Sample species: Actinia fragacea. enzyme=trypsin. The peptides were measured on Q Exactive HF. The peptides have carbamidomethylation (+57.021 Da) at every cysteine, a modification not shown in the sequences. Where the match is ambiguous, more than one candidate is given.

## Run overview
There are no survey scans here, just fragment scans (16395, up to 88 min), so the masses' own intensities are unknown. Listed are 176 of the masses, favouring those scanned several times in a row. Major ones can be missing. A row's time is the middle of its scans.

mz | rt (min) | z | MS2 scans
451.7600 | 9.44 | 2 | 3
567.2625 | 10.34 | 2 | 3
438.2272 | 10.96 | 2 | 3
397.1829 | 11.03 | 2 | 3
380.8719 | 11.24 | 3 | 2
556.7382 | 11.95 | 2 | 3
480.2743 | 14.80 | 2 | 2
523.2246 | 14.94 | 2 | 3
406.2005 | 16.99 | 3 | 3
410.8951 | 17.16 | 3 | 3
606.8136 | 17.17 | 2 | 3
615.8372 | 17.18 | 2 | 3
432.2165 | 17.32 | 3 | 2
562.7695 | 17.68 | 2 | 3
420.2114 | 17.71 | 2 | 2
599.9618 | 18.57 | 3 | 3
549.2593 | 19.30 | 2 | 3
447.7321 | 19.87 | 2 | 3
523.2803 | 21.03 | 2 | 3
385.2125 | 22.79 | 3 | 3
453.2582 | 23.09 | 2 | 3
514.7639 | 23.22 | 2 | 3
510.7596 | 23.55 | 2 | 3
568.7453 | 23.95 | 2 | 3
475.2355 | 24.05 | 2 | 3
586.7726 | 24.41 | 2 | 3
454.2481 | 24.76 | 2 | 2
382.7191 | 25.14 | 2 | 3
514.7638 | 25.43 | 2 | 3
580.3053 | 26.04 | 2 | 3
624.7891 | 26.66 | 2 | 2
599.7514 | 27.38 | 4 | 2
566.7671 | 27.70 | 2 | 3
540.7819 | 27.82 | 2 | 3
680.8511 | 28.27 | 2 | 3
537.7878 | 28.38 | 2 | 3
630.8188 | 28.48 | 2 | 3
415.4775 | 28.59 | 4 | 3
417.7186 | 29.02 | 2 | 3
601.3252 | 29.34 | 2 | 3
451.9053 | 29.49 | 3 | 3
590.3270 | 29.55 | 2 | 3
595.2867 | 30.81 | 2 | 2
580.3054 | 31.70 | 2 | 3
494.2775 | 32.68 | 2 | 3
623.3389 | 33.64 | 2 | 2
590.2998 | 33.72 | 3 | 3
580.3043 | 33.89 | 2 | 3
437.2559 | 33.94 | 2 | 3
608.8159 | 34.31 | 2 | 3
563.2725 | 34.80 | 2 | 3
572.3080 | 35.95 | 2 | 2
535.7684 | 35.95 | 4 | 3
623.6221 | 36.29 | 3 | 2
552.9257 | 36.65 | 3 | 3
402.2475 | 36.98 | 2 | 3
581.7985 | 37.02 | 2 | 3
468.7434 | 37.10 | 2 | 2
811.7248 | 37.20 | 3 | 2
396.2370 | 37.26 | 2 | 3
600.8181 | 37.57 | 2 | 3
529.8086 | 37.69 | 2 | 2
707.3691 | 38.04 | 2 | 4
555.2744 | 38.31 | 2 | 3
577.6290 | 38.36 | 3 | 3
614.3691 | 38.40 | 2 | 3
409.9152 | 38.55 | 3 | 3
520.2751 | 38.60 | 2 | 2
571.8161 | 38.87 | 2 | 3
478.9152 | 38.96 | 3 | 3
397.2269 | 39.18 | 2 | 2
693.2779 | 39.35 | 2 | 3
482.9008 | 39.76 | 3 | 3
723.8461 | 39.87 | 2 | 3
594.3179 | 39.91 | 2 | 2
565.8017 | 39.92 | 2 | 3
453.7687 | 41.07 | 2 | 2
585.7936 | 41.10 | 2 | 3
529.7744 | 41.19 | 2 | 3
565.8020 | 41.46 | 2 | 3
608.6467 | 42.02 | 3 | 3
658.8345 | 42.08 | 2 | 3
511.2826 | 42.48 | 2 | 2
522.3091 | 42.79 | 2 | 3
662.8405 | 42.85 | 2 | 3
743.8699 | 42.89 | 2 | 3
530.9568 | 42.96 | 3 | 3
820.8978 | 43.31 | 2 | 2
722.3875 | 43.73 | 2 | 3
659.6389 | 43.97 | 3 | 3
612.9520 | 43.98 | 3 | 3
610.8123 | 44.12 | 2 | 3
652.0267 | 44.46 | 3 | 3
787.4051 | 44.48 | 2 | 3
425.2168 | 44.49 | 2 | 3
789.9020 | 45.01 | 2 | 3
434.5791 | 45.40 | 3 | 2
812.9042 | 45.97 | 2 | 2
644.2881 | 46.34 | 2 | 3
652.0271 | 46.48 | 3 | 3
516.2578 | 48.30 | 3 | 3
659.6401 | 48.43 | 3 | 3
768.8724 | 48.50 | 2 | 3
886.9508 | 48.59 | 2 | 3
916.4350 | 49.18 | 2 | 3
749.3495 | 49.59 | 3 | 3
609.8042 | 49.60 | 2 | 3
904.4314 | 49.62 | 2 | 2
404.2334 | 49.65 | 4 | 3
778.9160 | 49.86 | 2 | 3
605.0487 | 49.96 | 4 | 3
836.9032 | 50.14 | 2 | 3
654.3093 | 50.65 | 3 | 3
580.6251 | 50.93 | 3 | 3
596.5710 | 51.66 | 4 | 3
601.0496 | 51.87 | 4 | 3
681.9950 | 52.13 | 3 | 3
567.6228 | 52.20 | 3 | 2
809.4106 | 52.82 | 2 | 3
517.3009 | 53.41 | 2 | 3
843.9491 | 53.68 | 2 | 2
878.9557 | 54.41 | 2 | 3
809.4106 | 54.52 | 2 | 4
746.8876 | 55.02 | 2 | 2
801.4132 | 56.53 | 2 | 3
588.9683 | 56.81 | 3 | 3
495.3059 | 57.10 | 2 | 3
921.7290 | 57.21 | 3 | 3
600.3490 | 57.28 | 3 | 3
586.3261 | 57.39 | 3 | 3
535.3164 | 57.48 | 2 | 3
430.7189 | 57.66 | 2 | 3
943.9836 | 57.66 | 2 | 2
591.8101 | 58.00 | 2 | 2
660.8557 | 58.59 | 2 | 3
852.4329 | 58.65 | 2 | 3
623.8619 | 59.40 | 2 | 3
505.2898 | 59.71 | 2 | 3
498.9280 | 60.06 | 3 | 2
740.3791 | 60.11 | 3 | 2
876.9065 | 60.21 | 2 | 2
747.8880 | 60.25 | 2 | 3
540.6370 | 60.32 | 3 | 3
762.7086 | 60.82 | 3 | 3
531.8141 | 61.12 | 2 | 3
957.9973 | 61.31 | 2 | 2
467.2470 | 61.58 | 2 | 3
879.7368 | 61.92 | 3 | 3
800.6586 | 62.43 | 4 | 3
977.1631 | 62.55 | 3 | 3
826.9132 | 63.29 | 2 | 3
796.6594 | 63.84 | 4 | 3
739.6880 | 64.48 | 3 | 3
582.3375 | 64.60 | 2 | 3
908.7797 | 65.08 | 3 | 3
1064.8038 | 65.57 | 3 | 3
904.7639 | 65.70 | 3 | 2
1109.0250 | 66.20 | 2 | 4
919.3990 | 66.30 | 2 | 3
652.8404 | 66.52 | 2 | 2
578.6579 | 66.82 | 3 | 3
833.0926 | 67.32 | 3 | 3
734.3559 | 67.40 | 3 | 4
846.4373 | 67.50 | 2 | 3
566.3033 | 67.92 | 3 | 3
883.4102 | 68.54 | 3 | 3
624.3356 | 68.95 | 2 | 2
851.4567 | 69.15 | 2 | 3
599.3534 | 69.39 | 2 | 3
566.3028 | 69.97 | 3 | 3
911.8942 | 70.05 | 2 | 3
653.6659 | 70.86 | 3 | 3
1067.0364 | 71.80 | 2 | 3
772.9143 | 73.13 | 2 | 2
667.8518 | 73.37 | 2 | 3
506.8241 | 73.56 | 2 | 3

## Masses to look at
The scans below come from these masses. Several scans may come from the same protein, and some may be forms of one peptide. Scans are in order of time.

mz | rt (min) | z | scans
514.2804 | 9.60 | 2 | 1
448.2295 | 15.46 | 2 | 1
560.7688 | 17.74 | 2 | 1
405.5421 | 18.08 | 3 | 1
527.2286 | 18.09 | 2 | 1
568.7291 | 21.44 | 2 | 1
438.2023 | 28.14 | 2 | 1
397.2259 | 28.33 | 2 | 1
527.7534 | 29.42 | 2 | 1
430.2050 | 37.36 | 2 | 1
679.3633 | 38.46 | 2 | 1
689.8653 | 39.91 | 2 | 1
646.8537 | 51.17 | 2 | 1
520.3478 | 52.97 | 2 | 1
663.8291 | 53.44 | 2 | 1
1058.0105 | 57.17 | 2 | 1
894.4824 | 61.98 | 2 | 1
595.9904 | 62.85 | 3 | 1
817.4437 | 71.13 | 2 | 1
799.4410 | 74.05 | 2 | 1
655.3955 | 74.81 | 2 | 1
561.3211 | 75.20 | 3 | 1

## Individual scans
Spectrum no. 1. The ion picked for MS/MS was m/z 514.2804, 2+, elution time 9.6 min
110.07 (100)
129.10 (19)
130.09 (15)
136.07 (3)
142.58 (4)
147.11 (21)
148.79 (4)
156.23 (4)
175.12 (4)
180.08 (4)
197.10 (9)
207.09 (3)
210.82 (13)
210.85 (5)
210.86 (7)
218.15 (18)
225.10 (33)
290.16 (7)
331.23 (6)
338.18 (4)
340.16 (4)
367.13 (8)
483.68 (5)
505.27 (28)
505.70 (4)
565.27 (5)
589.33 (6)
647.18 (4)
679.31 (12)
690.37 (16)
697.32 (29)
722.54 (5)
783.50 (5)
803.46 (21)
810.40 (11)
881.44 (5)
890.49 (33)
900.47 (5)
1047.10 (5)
Assignment: HSITGSNLAK
Estimated probability: 99%
Matched peaks: 110.07 -> immonium H; 225.10 -> b2; 890.49 -> y9; 697.32 -> b7; 505.27 -> prec-H2O++; 803.46 -> y8; 147.11 -> y1; 129.10 -> y1-H2O; 218.15 -> y2; 690.37 -> y7; 130.09 -> y1-NH3; 679.31 -> b7-H2O; 810.40 -> b8; 197.10 -> a2; 331.23 -> y3; 589.33 -> y6; 565.27 -> b6-H2O; 881.44 -> b9; 340.16 -> b7-H2O++; 338.18 -> b3; 207.09 -> b2-H2O

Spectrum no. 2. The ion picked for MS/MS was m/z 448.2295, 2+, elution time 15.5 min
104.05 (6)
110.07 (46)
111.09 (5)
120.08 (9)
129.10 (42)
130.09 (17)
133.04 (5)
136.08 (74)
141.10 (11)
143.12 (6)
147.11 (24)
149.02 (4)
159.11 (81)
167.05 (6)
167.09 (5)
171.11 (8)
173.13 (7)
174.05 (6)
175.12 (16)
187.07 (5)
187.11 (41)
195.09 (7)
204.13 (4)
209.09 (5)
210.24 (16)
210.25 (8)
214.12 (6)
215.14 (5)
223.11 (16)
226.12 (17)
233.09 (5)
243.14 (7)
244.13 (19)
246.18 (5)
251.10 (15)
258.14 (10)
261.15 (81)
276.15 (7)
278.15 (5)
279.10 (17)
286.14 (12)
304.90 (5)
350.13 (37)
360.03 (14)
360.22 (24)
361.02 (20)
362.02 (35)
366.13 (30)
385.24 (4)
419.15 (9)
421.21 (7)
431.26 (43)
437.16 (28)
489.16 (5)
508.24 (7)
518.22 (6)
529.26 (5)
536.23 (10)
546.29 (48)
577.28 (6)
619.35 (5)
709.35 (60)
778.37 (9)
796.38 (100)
Assignment: unidentified

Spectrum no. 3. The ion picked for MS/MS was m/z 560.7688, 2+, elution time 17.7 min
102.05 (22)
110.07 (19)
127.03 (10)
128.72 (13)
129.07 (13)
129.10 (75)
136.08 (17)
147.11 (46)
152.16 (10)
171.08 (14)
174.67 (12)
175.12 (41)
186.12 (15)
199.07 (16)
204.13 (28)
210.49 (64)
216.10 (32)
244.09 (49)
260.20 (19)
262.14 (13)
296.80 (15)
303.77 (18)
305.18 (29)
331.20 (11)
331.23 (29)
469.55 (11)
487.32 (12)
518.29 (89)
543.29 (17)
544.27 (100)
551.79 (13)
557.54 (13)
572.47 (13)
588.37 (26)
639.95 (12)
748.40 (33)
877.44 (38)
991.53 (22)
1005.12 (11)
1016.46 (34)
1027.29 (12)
Assignment: NEECTGVAIK
Estimated probability: 99%
Matched peaks: 129.10 -> y1-H2O; 244.09 -> b2; 147.11 -> y1; 877.44 -> y8; 748.40 -> y7; 216.10 -> a2; 331.23 -> y3; 588.37 -> y6; 102.05 -> immonium E; 260.20 -> y2; 487.32 -> y5

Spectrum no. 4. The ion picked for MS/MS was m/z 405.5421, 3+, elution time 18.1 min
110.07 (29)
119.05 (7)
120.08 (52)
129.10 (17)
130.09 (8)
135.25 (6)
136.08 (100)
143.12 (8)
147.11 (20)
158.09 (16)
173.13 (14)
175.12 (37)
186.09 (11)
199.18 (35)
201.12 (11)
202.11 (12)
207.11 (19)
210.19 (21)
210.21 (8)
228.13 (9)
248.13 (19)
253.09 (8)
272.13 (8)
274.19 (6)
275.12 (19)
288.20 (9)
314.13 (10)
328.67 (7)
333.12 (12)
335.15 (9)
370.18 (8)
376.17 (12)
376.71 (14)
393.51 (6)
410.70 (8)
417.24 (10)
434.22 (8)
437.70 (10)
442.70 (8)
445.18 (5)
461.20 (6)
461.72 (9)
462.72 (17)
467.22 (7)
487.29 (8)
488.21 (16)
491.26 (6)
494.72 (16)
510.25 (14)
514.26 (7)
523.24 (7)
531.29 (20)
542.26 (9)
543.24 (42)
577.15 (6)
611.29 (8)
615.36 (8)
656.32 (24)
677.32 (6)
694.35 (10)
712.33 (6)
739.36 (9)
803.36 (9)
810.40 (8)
Assignment: IINAM[Oxidation]LHACR
Estimated probability: 99%
Matched peaks: 543.24 -> y4; 175.12 -> y1; 199.18 -> a2; 110.07 -> immonium H; 656.32 -> y5; 462.72 -> y8-CH4SO++; 158.09 -> y1-NH3; 494.72 -> y8++; 333.12 -> NAM[Oxidation] internal; 437.70 -> y7++; 542.26 -> b5-NH3; 739.36 -> y6-CH4SO; 335.15 -> y2; 803.36 -> y6; 810.40 -> y7-CH4SO; 272.13 -> y4++; 328.67 -> y5++

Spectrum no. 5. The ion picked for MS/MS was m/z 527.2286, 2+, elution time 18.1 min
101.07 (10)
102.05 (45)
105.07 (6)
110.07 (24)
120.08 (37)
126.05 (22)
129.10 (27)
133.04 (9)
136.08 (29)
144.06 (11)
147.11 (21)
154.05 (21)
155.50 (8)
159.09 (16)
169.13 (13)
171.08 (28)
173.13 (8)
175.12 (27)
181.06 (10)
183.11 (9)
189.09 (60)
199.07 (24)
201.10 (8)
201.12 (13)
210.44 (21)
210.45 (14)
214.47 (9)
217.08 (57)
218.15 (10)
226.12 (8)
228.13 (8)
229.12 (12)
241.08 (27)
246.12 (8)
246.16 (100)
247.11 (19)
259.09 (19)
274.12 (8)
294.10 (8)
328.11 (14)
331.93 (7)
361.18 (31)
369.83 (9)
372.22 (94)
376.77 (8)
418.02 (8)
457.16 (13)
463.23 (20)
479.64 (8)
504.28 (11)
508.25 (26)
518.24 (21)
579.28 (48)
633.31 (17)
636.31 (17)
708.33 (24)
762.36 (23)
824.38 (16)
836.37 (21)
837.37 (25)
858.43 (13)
Assignment: ESEEAFDAR
Estimated probability: 99%
Matched peaks: 246.16 -> y2; 189.09 -> a2; 217.08 -> b2; 579.28 -> y5; 102.05 -> a1; 120.08 -> immonium F; 361.18 -> y3; 241.08 -> EE-H2O internal; 175.12 -> y1; 508.25 -> y4; 837.37 -> y7; 708.33 -> y6; 199.07 -> b2-H2O; 259.09 -> EE internal; 328.11 -> b3-H2O; 457.16 -> b4-H2O

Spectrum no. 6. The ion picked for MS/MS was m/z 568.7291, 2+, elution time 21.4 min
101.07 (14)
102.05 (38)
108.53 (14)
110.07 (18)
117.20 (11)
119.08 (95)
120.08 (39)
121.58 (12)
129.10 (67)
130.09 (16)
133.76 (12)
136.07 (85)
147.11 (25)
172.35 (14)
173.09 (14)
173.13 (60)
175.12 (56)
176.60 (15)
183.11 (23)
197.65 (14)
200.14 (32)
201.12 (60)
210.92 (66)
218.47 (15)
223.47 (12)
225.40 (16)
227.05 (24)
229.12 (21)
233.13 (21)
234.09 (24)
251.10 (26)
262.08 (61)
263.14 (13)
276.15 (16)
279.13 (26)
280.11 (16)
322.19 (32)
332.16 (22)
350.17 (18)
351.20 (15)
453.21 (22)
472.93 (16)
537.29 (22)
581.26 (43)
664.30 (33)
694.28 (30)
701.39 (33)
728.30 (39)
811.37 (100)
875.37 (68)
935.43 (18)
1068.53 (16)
Assignment: TCFM[Oxidation]QYDR
Estimated probability: 99%
Matched peaks: 811.37 -> y6-CH4SO; 136.07 -> immonium Y; 875.37 -> y6; 262.08 -> b2; 175.12 -> y1; 581.26 -> y4; 728.30 -> y5; 120.08 -> immonium F; 664.30 -> y5-CH4SO; 234.09 -> a2; 453.21 -> y3; 101.07 -> immonium Q

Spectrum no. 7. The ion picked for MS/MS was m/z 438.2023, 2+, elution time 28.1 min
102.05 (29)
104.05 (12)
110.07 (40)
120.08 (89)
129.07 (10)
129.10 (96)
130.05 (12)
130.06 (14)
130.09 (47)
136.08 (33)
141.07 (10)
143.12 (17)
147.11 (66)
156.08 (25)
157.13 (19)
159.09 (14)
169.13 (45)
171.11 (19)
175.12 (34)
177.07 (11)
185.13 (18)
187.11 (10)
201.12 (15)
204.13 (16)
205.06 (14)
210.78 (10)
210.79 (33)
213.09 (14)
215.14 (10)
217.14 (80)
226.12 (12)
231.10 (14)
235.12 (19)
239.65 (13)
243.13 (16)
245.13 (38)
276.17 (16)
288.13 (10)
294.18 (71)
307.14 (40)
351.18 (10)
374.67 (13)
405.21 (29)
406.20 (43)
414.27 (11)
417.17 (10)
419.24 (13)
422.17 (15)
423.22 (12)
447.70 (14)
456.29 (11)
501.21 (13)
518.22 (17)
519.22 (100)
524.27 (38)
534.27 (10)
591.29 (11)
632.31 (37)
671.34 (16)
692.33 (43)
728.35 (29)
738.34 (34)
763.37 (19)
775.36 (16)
Assignment: M[Oxidation]GFTEFK
Estimated probability: 99%
Matched peaks: 129.10 -> y1-H2O; 120.08 -> immonium F; 294.18 -> y2; 147.11 -> y1; 130.09 -> y1-NH3; 406.20 -> y3-NH3; 524.27 -> y4; 405.21 -> y3-H2O; 102.05 -> immonium E; 728.35 -> y6; 518.22 -> b5-CH4SO; 276.17 -> y2-H2O; 671.34 -> y5; 205.06 -> b2; 423.22 -> y3; 104.05 -> immonium M; 177.07 -> a2; 141.07 -> b2-CH4SO; 288.13 -> b3-CH4SO

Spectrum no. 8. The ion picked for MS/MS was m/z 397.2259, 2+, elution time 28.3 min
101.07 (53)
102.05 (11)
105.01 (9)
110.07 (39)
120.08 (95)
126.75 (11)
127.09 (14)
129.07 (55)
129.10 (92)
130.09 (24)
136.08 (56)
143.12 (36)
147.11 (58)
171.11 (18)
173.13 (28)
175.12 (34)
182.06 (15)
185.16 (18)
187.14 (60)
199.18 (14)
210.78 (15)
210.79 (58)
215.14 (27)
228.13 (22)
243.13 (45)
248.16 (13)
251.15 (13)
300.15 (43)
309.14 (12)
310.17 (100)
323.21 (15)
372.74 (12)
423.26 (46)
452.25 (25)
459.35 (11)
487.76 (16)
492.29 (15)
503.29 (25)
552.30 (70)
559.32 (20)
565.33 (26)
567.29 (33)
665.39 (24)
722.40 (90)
Assignment: AGLEIYK
Estimated probability: 99%
Matched peaks: 310.17 -> y2; 129.10 -> y1-H2O; 722.40 -> y6; 552.30 -> y4; 147.11 -> y1; 136.08 -> immonium Y; 129.07 -> b2; 101.07 -> a2; 423.26 -> y3; 300.15 -> GLE internal; 665.39 -> y5; 130.09 -> y1-NH3; 102.05 -> immonium E

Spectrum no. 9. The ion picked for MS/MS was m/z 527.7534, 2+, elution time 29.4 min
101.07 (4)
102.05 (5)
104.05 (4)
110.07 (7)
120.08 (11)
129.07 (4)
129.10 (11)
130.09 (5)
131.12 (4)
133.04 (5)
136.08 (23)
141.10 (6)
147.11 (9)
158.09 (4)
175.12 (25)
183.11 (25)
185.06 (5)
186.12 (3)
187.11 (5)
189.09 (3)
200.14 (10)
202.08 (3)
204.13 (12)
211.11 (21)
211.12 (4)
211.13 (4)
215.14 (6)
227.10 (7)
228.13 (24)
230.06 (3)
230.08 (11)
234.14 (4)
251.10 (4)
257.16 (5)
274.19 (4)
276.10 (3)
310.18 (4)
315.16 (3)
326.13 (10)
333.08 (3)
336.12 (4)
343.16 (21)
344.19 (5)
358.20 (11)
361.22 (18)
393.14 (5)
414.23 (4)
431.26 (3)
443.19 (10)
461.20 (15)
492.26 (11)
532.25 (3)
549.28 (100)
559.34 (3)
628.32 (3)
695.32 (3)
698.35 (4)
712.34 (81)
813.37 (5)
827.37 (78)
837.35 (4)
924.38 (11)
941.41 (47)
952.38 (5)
Assignment: LNDYGMSVR
Estimated probability: 99%
Matched peaks: 549.28 -> y5; 712.34 -> y6; 827.37 -> y7; 941.41 -> y8; 175.12 -> y1; 228.13 -> b2; 136.08 -> immonium Y; 211.11 -> b2-NH3; 343.16 -> b3; 361.22 -> y3; 924.38 -> y8-NH3; 492.26 -> y4; 230.08 -> ND internal; 326.13 -> b3-NH3; 200.14 -> a2; 344.19 -> y3-NH3; 187.11 -> SV internal; 393.14 -> NDY internal; 257.16 -> y2-NH3; 104.05 -> immonium M; 336.12 -> DYG internal; 274.19 -> y2; 158.09 -> y1-NH3; 695.32 -> y6-NH3; 532.25 -> y5-NH3; 315.16 -> a3; 202.08 -> ND-CO internal; 276.10 -> GMS internal

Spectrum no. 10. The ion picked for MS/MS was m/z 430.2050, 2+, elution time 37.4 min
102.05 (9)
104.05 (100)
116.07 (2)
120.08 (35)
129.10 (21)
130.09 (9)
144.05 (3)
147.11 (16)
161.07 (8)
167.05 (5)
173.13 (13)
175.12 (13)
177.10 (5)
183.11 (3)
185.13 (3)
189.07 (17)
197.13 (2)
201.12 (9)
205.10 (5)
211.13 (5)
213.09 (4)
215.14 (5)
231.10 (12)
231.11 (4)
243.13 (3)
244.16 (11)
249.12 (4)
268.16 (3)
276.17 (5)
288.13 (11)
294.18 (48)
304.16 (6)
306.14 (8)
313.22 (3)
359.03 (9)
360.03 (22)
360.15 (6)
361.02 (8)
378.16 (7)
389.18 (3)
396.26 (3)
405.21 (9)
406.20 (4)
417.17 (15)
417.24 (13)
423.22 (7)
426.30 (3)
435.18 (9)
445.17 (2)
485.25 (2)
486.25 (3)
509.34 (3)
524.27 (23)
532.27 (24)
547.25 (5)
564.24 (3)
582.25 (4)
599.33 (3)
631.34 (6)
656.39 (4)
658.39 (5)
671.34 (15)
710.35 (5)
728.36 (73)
Compared with scan 7, this peptide measures about 15.99 Da lighter. The peaks in common include scan 7's y1, y2, y3, y4, y5 and y6. Moved by the same mass: scan 7's b2 to 189.07.
Assignment: MGFTEFK
Estimated probability: 99%
Matched peaks: 104.05 -> immonium M; 728.36 -> y6; 294.18 -> y2; 120.08 -> immonium F; 524.27 -> y4; 129.10 -> y1-H2O; 189.07 -> b2; 147.11 -> y1; 671.34 -> y5; 231.10 -> TE internal; 288.13 -> GFT-H2O internal; 405.21 -> y3-H2O; 435.18 -> GFTE internal; 102.05 -> immonium E; 130.09 -> y1-NH3; 306.14 -> GFT internal; 161.07 -> a2; 423.22 -> y3; 378.16 -> FTE internal; 360.15 -> FTE-H2O internal; 177.10 -> GF-CO internal; 710.35 -> y6-H2O; 276.17 -> y2-H2O; 205.10 -> GF internal; 249.12 -> FT internal; 231.11 -> FT-H2O internal; 213.09 -> TE-H2O internal

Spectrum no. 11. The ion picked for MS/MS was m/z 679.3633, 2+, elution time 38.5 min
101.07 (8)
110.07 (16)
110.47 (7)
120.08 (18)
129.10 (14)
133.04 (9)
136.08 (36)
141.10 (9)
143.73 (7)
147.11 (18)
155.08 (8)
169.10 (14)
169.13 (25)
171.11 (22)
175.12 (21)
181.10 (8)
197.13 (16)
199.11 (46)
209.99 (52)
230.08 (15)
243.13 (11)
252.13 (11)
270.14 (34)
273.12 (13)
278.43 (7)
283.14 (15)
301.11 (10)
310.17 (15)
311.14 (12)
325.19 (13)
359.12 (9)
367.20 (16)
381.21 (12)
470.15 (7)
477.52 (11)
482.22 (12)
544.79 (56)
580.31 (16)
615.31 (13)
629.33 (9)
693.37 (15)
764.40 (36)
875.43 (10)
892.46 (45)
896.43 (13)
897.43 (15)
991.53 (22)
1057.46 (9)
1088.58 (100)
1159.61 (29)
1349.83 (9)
Assignment: TPAPVQANSGLFR
Estimated probability: 99%
Matched peaks: 1088.58 -> y10; 544.79 -> y10++; 199.11 -> b2; 892.46 -> y8; 764.40 -> y7; 270.14 -> b3; 1159.61 -> y11; 169.13 -> PV-CO internal; 991.53 -> y9; 171.11 -> a2; 175.12 -> y1; 120.08 -> immonium F; 367.20 -> b4; 197.13 -> PV internal; 580.31 -> y11++; 693.37 -> y6; 169.10 -> PA internal; 273.12 -> ANS internal; 325.19 -> PVQ internal; 252.13 -> b3-H2O; 875.43 -> y8-NH3; 141.10 -> PA-CO internal; 181.10 -> b2-H2O; 101.07 -> immonium Q

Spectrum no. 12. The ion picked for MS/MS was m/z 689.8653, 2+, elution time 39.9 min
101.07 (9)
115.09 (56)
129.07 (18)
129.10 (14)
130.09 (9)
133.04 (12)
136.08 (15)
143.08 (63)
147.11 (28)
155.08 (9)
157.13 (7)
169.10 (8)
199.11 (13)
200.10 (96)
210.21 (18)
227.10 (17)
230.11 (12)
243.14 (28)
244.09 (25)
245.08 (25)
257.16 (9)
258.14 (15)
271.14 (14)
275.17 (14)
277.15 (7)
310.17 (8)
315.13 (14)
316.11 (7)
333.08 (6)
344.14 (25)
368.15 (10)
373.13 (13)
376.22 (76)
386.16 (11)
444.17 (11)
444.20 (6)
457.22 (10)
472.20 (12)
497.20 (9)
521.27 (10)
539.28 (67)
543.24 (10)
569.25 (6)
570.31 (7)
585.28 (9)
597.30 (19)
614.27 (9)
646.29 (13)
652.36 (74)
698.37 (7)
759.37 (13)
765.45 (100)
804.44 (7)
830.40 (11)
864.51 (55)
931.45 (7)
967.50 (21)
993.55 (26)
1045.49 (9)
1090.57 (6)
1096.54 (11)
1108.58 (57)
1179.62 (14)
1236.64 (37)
Assignment: no confident match

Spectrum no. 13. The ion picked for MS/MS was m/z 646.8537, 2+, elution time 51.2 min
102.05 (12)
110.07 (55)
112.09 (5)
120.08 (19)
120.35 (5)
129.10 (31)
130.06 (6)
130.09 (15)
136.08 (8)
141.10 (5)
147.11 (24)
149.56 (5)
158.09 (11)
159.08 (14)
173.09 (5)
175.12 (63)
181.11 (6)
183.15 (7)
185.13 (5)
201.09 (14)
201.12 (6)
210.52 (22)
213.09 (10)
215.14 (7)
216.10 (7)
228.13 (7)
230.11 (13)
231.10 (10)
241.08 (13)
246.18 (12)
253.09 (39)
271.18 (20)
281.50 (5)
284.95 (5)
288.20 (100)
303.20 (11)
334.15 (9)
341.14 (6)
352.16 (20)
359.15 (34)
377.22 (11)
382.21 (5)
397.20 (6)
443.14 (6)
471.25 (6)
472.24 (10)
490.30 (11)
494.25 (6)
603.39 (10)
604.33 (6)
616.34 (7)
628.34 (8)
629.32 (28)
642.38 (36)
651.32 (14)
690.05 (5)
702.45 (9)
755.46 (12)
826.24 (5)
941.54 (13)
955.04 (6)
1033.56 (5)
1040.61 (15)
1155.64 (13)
Assignment: HDVWLPLEGVK
Estimated probability: 99%
Matched peaks: 110.07 -> immonium H; 253.09 -> b2; 642.38 -> y6; 129.10 -> y1-H2O; 147.11 -> y1; 352.16 -> b3; 1040.61 -> y9; 130.09 -> y1-NH3; 651.32 -> b5; 1155.64 -> y10; 941.54 -> y8; 246.18 -> y2; 755.46 -> y7; 102.05 -> immonium E; 303.20 -> y3; 334.15 -> b3-H2O; 397.20 -> PLEG internal

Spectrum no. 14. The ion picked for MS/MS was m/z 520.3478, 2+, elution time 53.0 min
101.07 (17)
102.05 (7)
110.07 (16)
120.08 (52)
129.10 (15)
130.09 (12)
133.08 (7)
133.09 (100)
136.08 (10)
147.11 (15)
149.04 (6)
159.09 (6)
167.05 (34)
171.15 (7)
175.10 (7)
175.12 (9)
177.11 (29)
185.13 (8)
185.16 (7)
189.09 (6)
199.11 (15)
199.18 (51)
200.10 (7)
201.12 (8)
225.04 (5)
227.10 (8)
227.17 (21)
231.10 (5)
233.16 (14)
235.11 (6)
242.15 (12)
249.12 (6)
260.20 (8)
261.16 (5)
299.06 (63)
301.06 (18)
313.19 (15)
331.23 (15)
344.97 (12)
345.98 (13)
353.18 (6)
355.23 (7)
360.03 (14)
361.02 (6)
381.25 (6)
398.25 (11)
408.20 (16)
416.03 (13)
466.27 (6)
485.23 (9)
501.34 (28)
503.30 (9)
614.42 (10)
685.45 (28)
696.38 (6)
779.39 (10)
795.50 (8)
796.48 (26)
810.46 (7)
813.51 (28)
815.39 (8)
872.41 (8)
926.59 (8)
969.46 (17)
Assignment: ILQAIGIALK
Estimated probability: 99%
Matched peaks: 199.18 -> a2; 813.51 -> y8; 501.34 -> y5; 685.45 -> y7; 796.48 -> y8-NH3; 227.17 -> b2; 101.07 -> immonium Q; 331.23 -> y3; 147.11 -> y1; 313.19 -> LQA internal; 129.10 -> y1-H2O; 242.15 -> AIG internal; 130.09 -> y1-NH3; 614.42 -> y6; 260.20 -> y2; 926.59 -> y9; 355.23 -> b3

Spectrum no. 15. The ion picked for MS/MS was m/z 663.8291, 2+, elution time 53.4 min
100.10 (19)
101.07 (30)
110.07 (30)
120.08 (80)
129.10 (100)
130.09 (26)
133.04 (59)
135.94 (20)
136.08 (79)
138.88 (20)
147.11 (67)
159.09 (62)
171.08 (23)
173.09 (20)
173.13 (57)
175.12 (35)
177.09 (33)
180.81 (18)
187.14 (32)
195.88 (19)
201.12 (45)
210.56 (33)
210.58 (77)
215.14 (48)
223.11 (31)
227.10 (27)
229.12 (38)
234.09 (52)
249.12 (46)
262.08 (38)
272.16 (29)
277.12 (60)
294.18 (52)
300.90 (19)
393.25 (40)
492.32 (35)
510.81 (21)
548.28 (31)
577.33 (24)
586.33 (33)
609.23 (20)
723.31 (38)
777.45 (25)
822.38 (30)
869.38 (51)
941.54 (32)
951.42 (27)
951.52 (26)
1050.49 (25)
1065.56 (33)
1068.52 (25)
Assignment: CTNSSWVVVFK
Estimated probability: 99%
Matched peaks: 129.10 -> y1-H2O; 120.08 -> immonium F; 147.11 -> y1; 159.09 -> immonium W; 133.04 -> a1; 294.18 -> y2; 234.09 -> a2; 393.25 -> y3; 262.08 -> b2; 492.32 -> y4; 1065.56 -> y9; 951.52 -> y8; 130.09 -> y1-NH3

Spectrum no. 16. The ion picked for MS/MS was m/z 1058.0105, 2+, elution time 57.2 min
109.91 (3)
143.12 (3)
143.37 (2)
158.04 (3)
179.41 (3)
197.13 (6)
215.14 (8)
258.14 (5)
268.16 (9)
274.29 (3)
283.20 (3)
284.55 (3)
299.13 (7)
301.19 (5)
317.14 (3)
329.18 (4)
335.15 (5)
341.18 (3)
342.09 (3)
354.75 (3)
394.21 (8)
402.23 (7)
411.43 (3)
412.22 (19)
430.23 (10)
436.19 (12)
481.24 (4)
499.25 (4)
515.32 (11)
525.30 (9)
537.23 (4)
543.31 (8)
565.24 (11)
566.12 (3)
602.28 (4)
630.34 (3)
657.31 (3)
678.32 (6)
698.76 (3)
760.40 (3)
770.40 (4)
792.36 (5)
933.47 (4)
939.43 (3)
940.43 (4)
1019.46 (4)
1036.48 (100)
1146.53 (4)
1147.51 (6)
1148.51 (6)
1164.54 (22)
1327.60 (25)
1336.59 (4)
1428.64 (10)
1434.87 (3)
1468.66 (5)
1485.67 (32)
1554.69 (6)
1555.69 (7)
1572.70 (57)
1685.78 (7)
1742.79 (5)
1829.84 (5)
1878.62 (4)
Assignment: LTASGISGTYQPFNLETCR
Estimated probability: 99%
Matched peaks: 1036.48 -> y8; 1572.70 -> y13; 1485.67 -> y12; 1327.60 -> y10; 1164.54 -> y9; 412.22 -> b5-H2O; 436.19 -> y3; 515.32 -> a6; 565.24 -> y4; 1428.64 -> y11; 430.23 -> b5; 268.16 -> b3-H2O; 525.30 -> b6-H2O; 215.14 -> b2; 543.31 -> b6; 1555.69 -> y13-NH3; 402.23 -> a5; 1685.78 -> y14; 678.32 -> y5; 1148.51 -> y9-NH3 iso1; 1554.69 -> y13-H2O; 197.13 -> b2-H2O; 1147.51 -> y9-NH3; 335.15 -> y2; 1742.79 -> y15; 258.14 -> SGI internal; 1829.84 -> y16; 1468.66 -> y12-NH3; 792.36 -> y6; 1019.46 -> y8-NH3; 329.18 -> ASGI internal; 933.47 -> b10-H2O; 1146.53 -> y9-H2O; 770.40 -> b9-H2O; 317.14 -> TASG internal; 630.34 -> b7; 939.43 -> y7

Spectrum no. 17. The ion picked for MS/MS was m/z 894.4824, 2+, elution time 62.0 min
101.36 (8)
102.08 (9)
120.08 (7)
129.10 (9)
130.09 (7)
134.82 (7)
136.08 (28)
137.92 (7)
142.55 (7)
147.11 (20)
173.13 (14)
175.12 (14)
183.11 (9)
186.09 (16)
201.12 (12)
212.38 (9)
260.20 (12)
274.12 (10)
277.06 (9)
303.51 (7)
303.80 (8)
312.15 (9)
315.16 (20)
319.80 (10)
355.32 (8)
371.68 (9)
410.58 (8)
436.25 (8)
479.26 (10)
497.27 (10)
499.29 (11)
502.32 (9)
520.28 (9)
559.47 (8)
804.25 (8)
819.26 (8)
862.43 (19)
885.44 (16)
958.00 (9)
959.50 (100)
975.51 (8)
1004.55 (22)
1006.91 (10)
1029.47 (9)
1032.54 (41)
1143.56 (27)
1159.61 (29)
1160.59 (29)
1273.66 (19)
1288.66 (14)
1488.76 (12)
Assignment: LSVNTIQGIEEVNMIK
Estimated probability: 99%
Matched peaks: 1032.54 -> y9; 1160.59 -> y10; 1143.56 -> y10-NH3; 147.11 -> y1; 315.16 -> VNT internal; 862.43 -> y7; 1273.66 -> y11; 173.13 -> a2; 201.12 -> b2; 260.20 -> y2; 1488.76 -> y13; 497.27 -> b5-H2O; 479.26 -> y8-H2O++; 129.10 -> y1-H2O; 183.11 -> b2-H2O; 975.51 -> y8; 130.09 -> y1-NH3

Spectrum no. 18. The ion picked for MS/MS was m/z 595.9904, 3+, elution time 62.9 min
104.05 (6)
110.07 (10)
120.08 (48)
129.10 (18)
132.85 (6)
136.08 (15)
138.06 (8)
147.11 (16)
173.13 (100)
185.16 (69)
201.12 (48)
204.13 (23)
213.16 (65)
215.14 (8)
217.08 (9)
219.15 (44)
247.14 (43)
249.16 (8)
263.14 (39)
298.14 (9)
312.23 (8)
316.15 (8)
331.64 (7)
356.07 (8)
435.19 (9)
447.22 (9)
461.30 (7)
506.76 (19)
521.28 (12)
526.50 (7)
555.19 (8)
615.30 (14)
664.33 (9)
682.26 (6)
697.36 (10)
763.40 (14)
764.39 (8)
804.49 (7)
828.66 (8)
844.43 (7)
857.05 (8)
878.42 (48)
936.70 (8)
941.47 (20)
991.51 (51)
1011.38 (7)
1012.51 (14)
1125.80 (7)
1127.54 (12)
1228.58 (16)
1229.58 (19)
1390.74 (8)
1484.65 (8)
Assignment: LVVFVTDAPFHLAGDGK
Estimated probability: 99%
Matched peaks: 185.16 -> a2; 213.16 -> b2; 120.08 -> immonium F; 204.13 -> y2; 941.47 -> y9; 1229.58 -> y12 iso1; 506.76 -> y10++; 129.10 -> y1-H2O; 1228.58 -> y12; 147.11 -> y1; 1012.51 -> y10; 1127.54 -> y11; 110.07 -> immonium H; 697.36 -> y7; 298.14 -> VTD-H2O internal; 664.33 -> y13++; 447.22 -> y5; 316.15 -> VTD internal; 312.23 -> b3; 844.43 -> y8

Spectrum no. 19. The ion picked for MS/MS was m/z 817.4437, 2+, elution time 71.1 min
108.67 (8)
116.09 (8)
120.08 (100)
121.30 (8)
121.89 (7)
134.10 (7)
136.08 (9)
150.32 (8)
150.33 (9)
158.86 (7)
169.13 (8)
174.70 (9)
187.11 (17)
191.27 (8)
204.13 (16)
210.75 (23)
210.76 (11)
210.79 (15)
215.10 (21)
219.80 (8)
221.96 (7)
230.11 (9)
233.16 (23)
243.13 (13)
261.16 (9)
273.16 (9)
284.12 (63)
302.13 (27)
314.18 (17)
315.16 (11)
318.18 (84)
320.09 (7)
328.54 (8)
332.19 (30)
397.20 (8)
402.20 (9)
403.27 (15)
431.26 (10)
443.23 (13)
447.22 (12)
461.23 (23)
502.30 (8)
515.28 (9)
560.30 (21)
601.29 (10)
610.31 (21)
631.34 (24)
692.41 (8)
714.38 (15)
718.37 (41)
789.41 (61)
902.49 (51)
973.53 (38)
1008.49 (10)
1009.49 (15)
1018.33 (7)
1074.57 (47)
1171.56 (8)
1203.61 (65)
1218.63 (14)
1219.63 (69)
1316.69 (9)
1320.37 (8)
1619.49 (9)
Assignment: IGFIETAIASAVEQGK
Estimated probability: 99%
Matched peaks: 120.08 -> immonium F; 318.18 -> b3; 1203.61 -> y12; 284.12 -> ETA-H2O internal; 789.41 -> y8; 902.49 -> y9; 1074.57 -> b11; 718.37 -> y7; 973.53 -> y10; 332.19 -> y3; 302.13 -> ETA internal; 631.34 -> y6; 233.16 -> FI-CO internal; 461.23 -> y4; 560.30 -> b5; 314.18 -> y3-H2O; 187.11 -> y2-NH3; 204.13 -> y2; 403.27 -> a4; 714.38 -> b7-H2O; 243.13 -> IE internal; 443.23 -> y4-H2O; 447.22 -> GFIE internal; 315.16 -> y3-NH3; 431.26 -> b4; 1316.69 -> y13; 261.16 -> FI internal; 230.11 -> ASA internal

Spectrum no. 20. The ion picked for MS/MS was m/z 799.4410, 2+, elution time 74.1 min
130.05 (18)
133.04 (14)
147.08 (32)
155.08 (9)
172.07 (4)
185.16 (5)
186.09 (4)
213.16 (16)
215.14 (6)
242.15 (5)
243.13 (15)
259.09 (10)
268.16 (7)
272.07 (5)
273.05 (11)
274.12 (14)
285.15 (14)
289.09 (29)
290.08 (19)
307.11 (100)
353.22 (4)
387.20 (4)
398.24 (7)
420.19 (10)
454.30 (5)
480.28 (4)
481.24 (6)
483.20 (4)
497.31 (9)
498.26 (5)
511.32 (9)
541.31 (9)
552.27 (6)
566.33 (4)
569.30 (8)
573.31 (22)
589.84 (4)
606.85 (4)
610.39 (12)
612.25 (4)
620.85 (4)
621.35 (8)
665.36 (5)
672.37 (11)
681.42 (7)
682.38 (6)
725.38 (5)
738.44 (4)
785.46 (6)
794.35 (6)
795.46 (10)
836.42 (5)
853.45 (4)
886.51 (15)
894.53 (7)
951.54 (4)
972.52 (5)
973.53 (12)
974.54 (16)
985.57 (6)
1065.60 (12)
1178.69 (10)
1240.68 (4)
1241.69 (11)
Assignment: VLIQGVAGGVGNLLCQ
Estimated probability: 99%
Matched peaks: 307.11 -> y2; 147.08 -> y1; 289.09 -> y2-H2O; 290.08 -> y2-NH3; 130.05 -> y1-NH3; 213.16 -> b2; 274.12 -> LC internal; 133.04 -> immonium C(cam); 285.15 -> QGV internal; 610.39 -> b6; 1065.60 -> b12; 1178.69 -> b13; 420.19 -> y3; 795.46 -> b9; 511.32 -> b5; 894.53 -> b10; 398.24 -> IQGV internal; 681.42 -> b7; 242.15 -> IQ internal; 185.16 -> a2; 454.30 -> b4; 951.54 -> b11; 172.07 -> GN internal; 387.20 -> LLC internal; 738.44 -> b8; 186.09 -> QG internal

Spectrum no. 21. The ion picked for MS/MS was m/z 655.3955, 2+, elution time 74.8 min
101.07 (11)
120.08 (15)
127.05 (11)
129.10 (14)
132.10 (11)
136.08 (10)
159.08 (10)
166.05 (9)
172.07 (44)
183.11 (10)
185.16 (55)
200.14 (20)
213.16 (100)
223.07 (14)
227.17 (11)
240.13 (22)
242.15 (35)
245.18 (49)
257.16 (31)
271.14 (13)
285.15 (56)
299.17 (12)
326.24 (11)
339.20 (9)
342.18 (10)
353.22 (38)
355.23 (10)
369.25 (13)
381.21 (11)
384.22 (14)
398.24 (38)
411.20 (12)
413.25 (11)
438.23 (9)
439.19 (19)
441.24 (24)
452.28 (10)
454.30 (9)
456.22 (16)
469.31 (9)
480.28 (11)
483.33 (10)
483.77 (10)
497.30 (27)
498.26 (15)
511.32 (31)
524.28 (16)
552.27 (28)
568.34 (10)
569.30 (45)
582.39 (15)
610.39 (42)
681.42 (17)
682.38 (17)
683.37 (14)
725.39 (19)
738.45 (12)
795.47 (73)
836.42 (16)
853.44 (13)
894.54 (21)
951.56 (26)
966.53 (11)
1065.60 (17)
Relative to scan 20, this peptide measures about 288.09 Da lighter. Recurring here: that scan's b5, b6, b7, b8, b9, b10, b11 and b12. Moved by the same mass: that scan's y3 to 132.10 (y1 here).
Assignment: VLIQGVAGGVGNLL
Estimated probability: 99%
Matched peaks: 213.16 -> b2; 795.47 -> b9; 285.15 -> QGV internal; 185.16 -> a2; 245.18 -> y2; 610.39 -> b6; 398.24 -> y4-H2O; 511.32 -> b5; 951.56 -> b11; 894.54 -> b10; 1065.60 -> b12; 681.42 -> b7; 582.39 -> a6; 384.22 -> VGNL internal; 683.37 -> y8-NH3; 271.14 -> VGN internal; 299.17 -> IQG internal; 738.45 -> b8; 132.10 -> y1; 227.17 -> y2-H2O; 101.07 -> immonium Q; 326.24 -> b3; 483.33 -> a5; 355.23 -> LIQ internal; 454.30 -> b4

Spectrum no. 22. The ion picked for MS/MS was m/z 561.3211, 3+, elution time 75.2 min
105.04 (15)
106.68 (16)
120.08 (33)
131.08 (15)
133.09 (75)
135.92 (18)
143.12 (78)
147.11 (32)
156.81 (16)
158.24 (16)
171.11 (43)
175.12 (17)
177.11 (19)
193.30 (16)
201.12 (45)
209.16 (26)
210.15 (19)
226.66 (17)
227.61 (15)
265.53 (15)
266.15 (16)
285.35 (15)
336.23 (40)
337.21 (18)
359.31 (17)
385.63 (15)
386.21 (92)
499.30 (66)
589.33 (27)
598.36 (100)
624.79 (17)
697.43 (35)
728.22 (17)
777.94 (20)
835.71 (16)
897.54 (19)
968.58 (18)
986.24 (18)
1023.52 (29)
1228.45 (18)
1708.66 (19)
Assignment: GIVDDTIASLVVLPNR
Estimated probability: 99%
Matched peaks: 598.36 -> y5; 386.21 -> y3; 143.12 -> a2; 499.30 -> y4; 171.11 -> b2; 697.43 -> y6; 897.54 -> y8; 968.58 -> y9; 175.12 -> y1

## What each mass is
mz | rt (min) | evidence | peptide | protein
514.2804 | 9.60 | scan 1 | HSITGSNLAK | Phosphatidylinositol-binding clathrin assembly protein LAP-like (A0A6P8HNZ9)
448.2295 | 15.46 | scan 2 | unknown | -
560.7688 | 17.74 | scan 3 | NEECTGVAIK | Integrin beta (A0A6P8I3A9)
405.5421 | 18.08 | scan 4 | IINAM[Oxidation]LHACR | Cytochrome c oxidase subunit 5A, mitochondrial (A0A6P8GZ86)
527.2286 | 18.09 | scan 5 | ESEEAFDAR | Cytochrome c oxidase subunit 5A, mitochondrial (A0A6P8GZ86)
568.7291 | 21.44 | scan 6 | TCFM[Oxidation]QYDR | Sorcin-like isoform X1 (A0A6P8IVC6)
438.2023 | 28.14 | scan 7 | M[Oxidation]GFTEFK | Sorcin-like isoform X1 (A0A6P8IVC6)
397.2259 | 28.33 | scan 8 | AGLEIYK | Phosphatidylinositol-binding clathrin assembly protein LAP-like (A0A6P8HNZ9)
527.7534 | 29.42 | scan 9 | LNDYGMSVR | Cytochrome c oxidase subunit 5A, mitochondrial (A0A6P8GZ86)
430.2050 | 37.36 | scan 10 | MGFTEFK | Sorcin-like isoform X1 (A0A6P8IVC6)
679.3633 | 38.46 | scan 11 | TPAPVQANSGLFR | Band 4.1-like protein 1 isoform X1 (A0A6P8IC53)
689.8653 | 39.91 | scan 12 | unknown | -
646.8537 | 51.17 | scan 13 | HDVWLPLEGVK | Extended synaptotagmin-2-like (A0A6P8IFY4)
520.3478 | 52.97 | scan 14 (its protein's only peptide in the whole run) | ILQAIGIALK | LOW QUALITY PROTEIN: 2-oxoglutarate-dependent dioxygenase htyE-like (A0A6P8HQ31) (rests on one peptide)
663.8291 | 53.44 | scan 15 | CTNSSWVVVFK | Phosphatidylinositol-binding clathrin assembly protein LAP-like (A0A6P8HNZ9)
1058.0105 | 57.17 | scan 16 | LTASGISGTYQPFNLETCR | Sorcin-like isoform X1 (A0A6P8IVC6)
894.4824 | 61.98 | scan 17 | LSVNTIQGIEEVNMIK | Transcription factor BTF3 (A0A6P8ISQ4)
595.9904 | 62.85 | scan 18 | LVVFVTDAPFHLAGDGK | Integrin beta (A0A6P8I3A9)
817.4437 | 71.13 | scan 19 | IGFIETAIASAVEQGK | Extended synaptotagmin-2-like (A0A6P8IFY4)
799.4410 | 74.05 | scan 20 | VLIQGVAGGVGNLLCQ | Uncharacterized protein LOC116307088 (A0A6P8J0U0)
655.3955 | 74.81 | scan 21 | VLIQGVAGGVGNLL | Uncharacterized protein LOC116307088 (A0A6P8J0U0)
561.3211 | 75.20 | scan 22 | GIVDDTIASLVVLPNR | Extended synaptotagmin-2-like (A0A6P8IFY4)

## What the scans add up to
- Scans 1, 8 and 15: 3 peptides of Phosphatidylinositol-binding clathrin assembly protein LAP-like (LOC116291322, A0A6P8HNZ9, Actinia tenebrosa). These scans cover residues 12-21, 64-74 and 230-236 of its 642 residues.
- Scans 3 and 18: 2 peptides of Integrin beta (LOC116295643, A0A6P8I3A9, Actinia tenebrosa). These scans cover residues 252-268 and 389-398 of its 784 residues.
- Scans 4, 5 and 9: 3 peptides of Cytochrome c oxidase subunit 5A, mitochondrial (LOC116286447, A0A6P8GZ86, Actinia tenebrosa). These scans cover residues 34-42, 75-84 and 86-94 of its 136 residues.
- Scans 6, 7, 10 and 16: 3 peptides of Sorcin-like isoform X1 (LOC116305206, A0A6P8IVC6, Actinia tenebrosa). These scans cover residues 50-68, 82-88 and 99-106 of its 190 residues.
- Scans 13, 19 and 22: 3 peptides of Extended synaptotagmin-2-like (LOC116300826, A0A6P8IFY4, Actinia tenebrosa). These scans cover residues 1036-1051 and 1155-1181 of its 1528 residues.
- Scans 20 and 21: 2 peptides of Uncharacterized protein LOC116307088 (LOC116307088, A0A6P8J0U0, Actinia tenebrosa). These scans cover residues 174-189 of its 354 residues.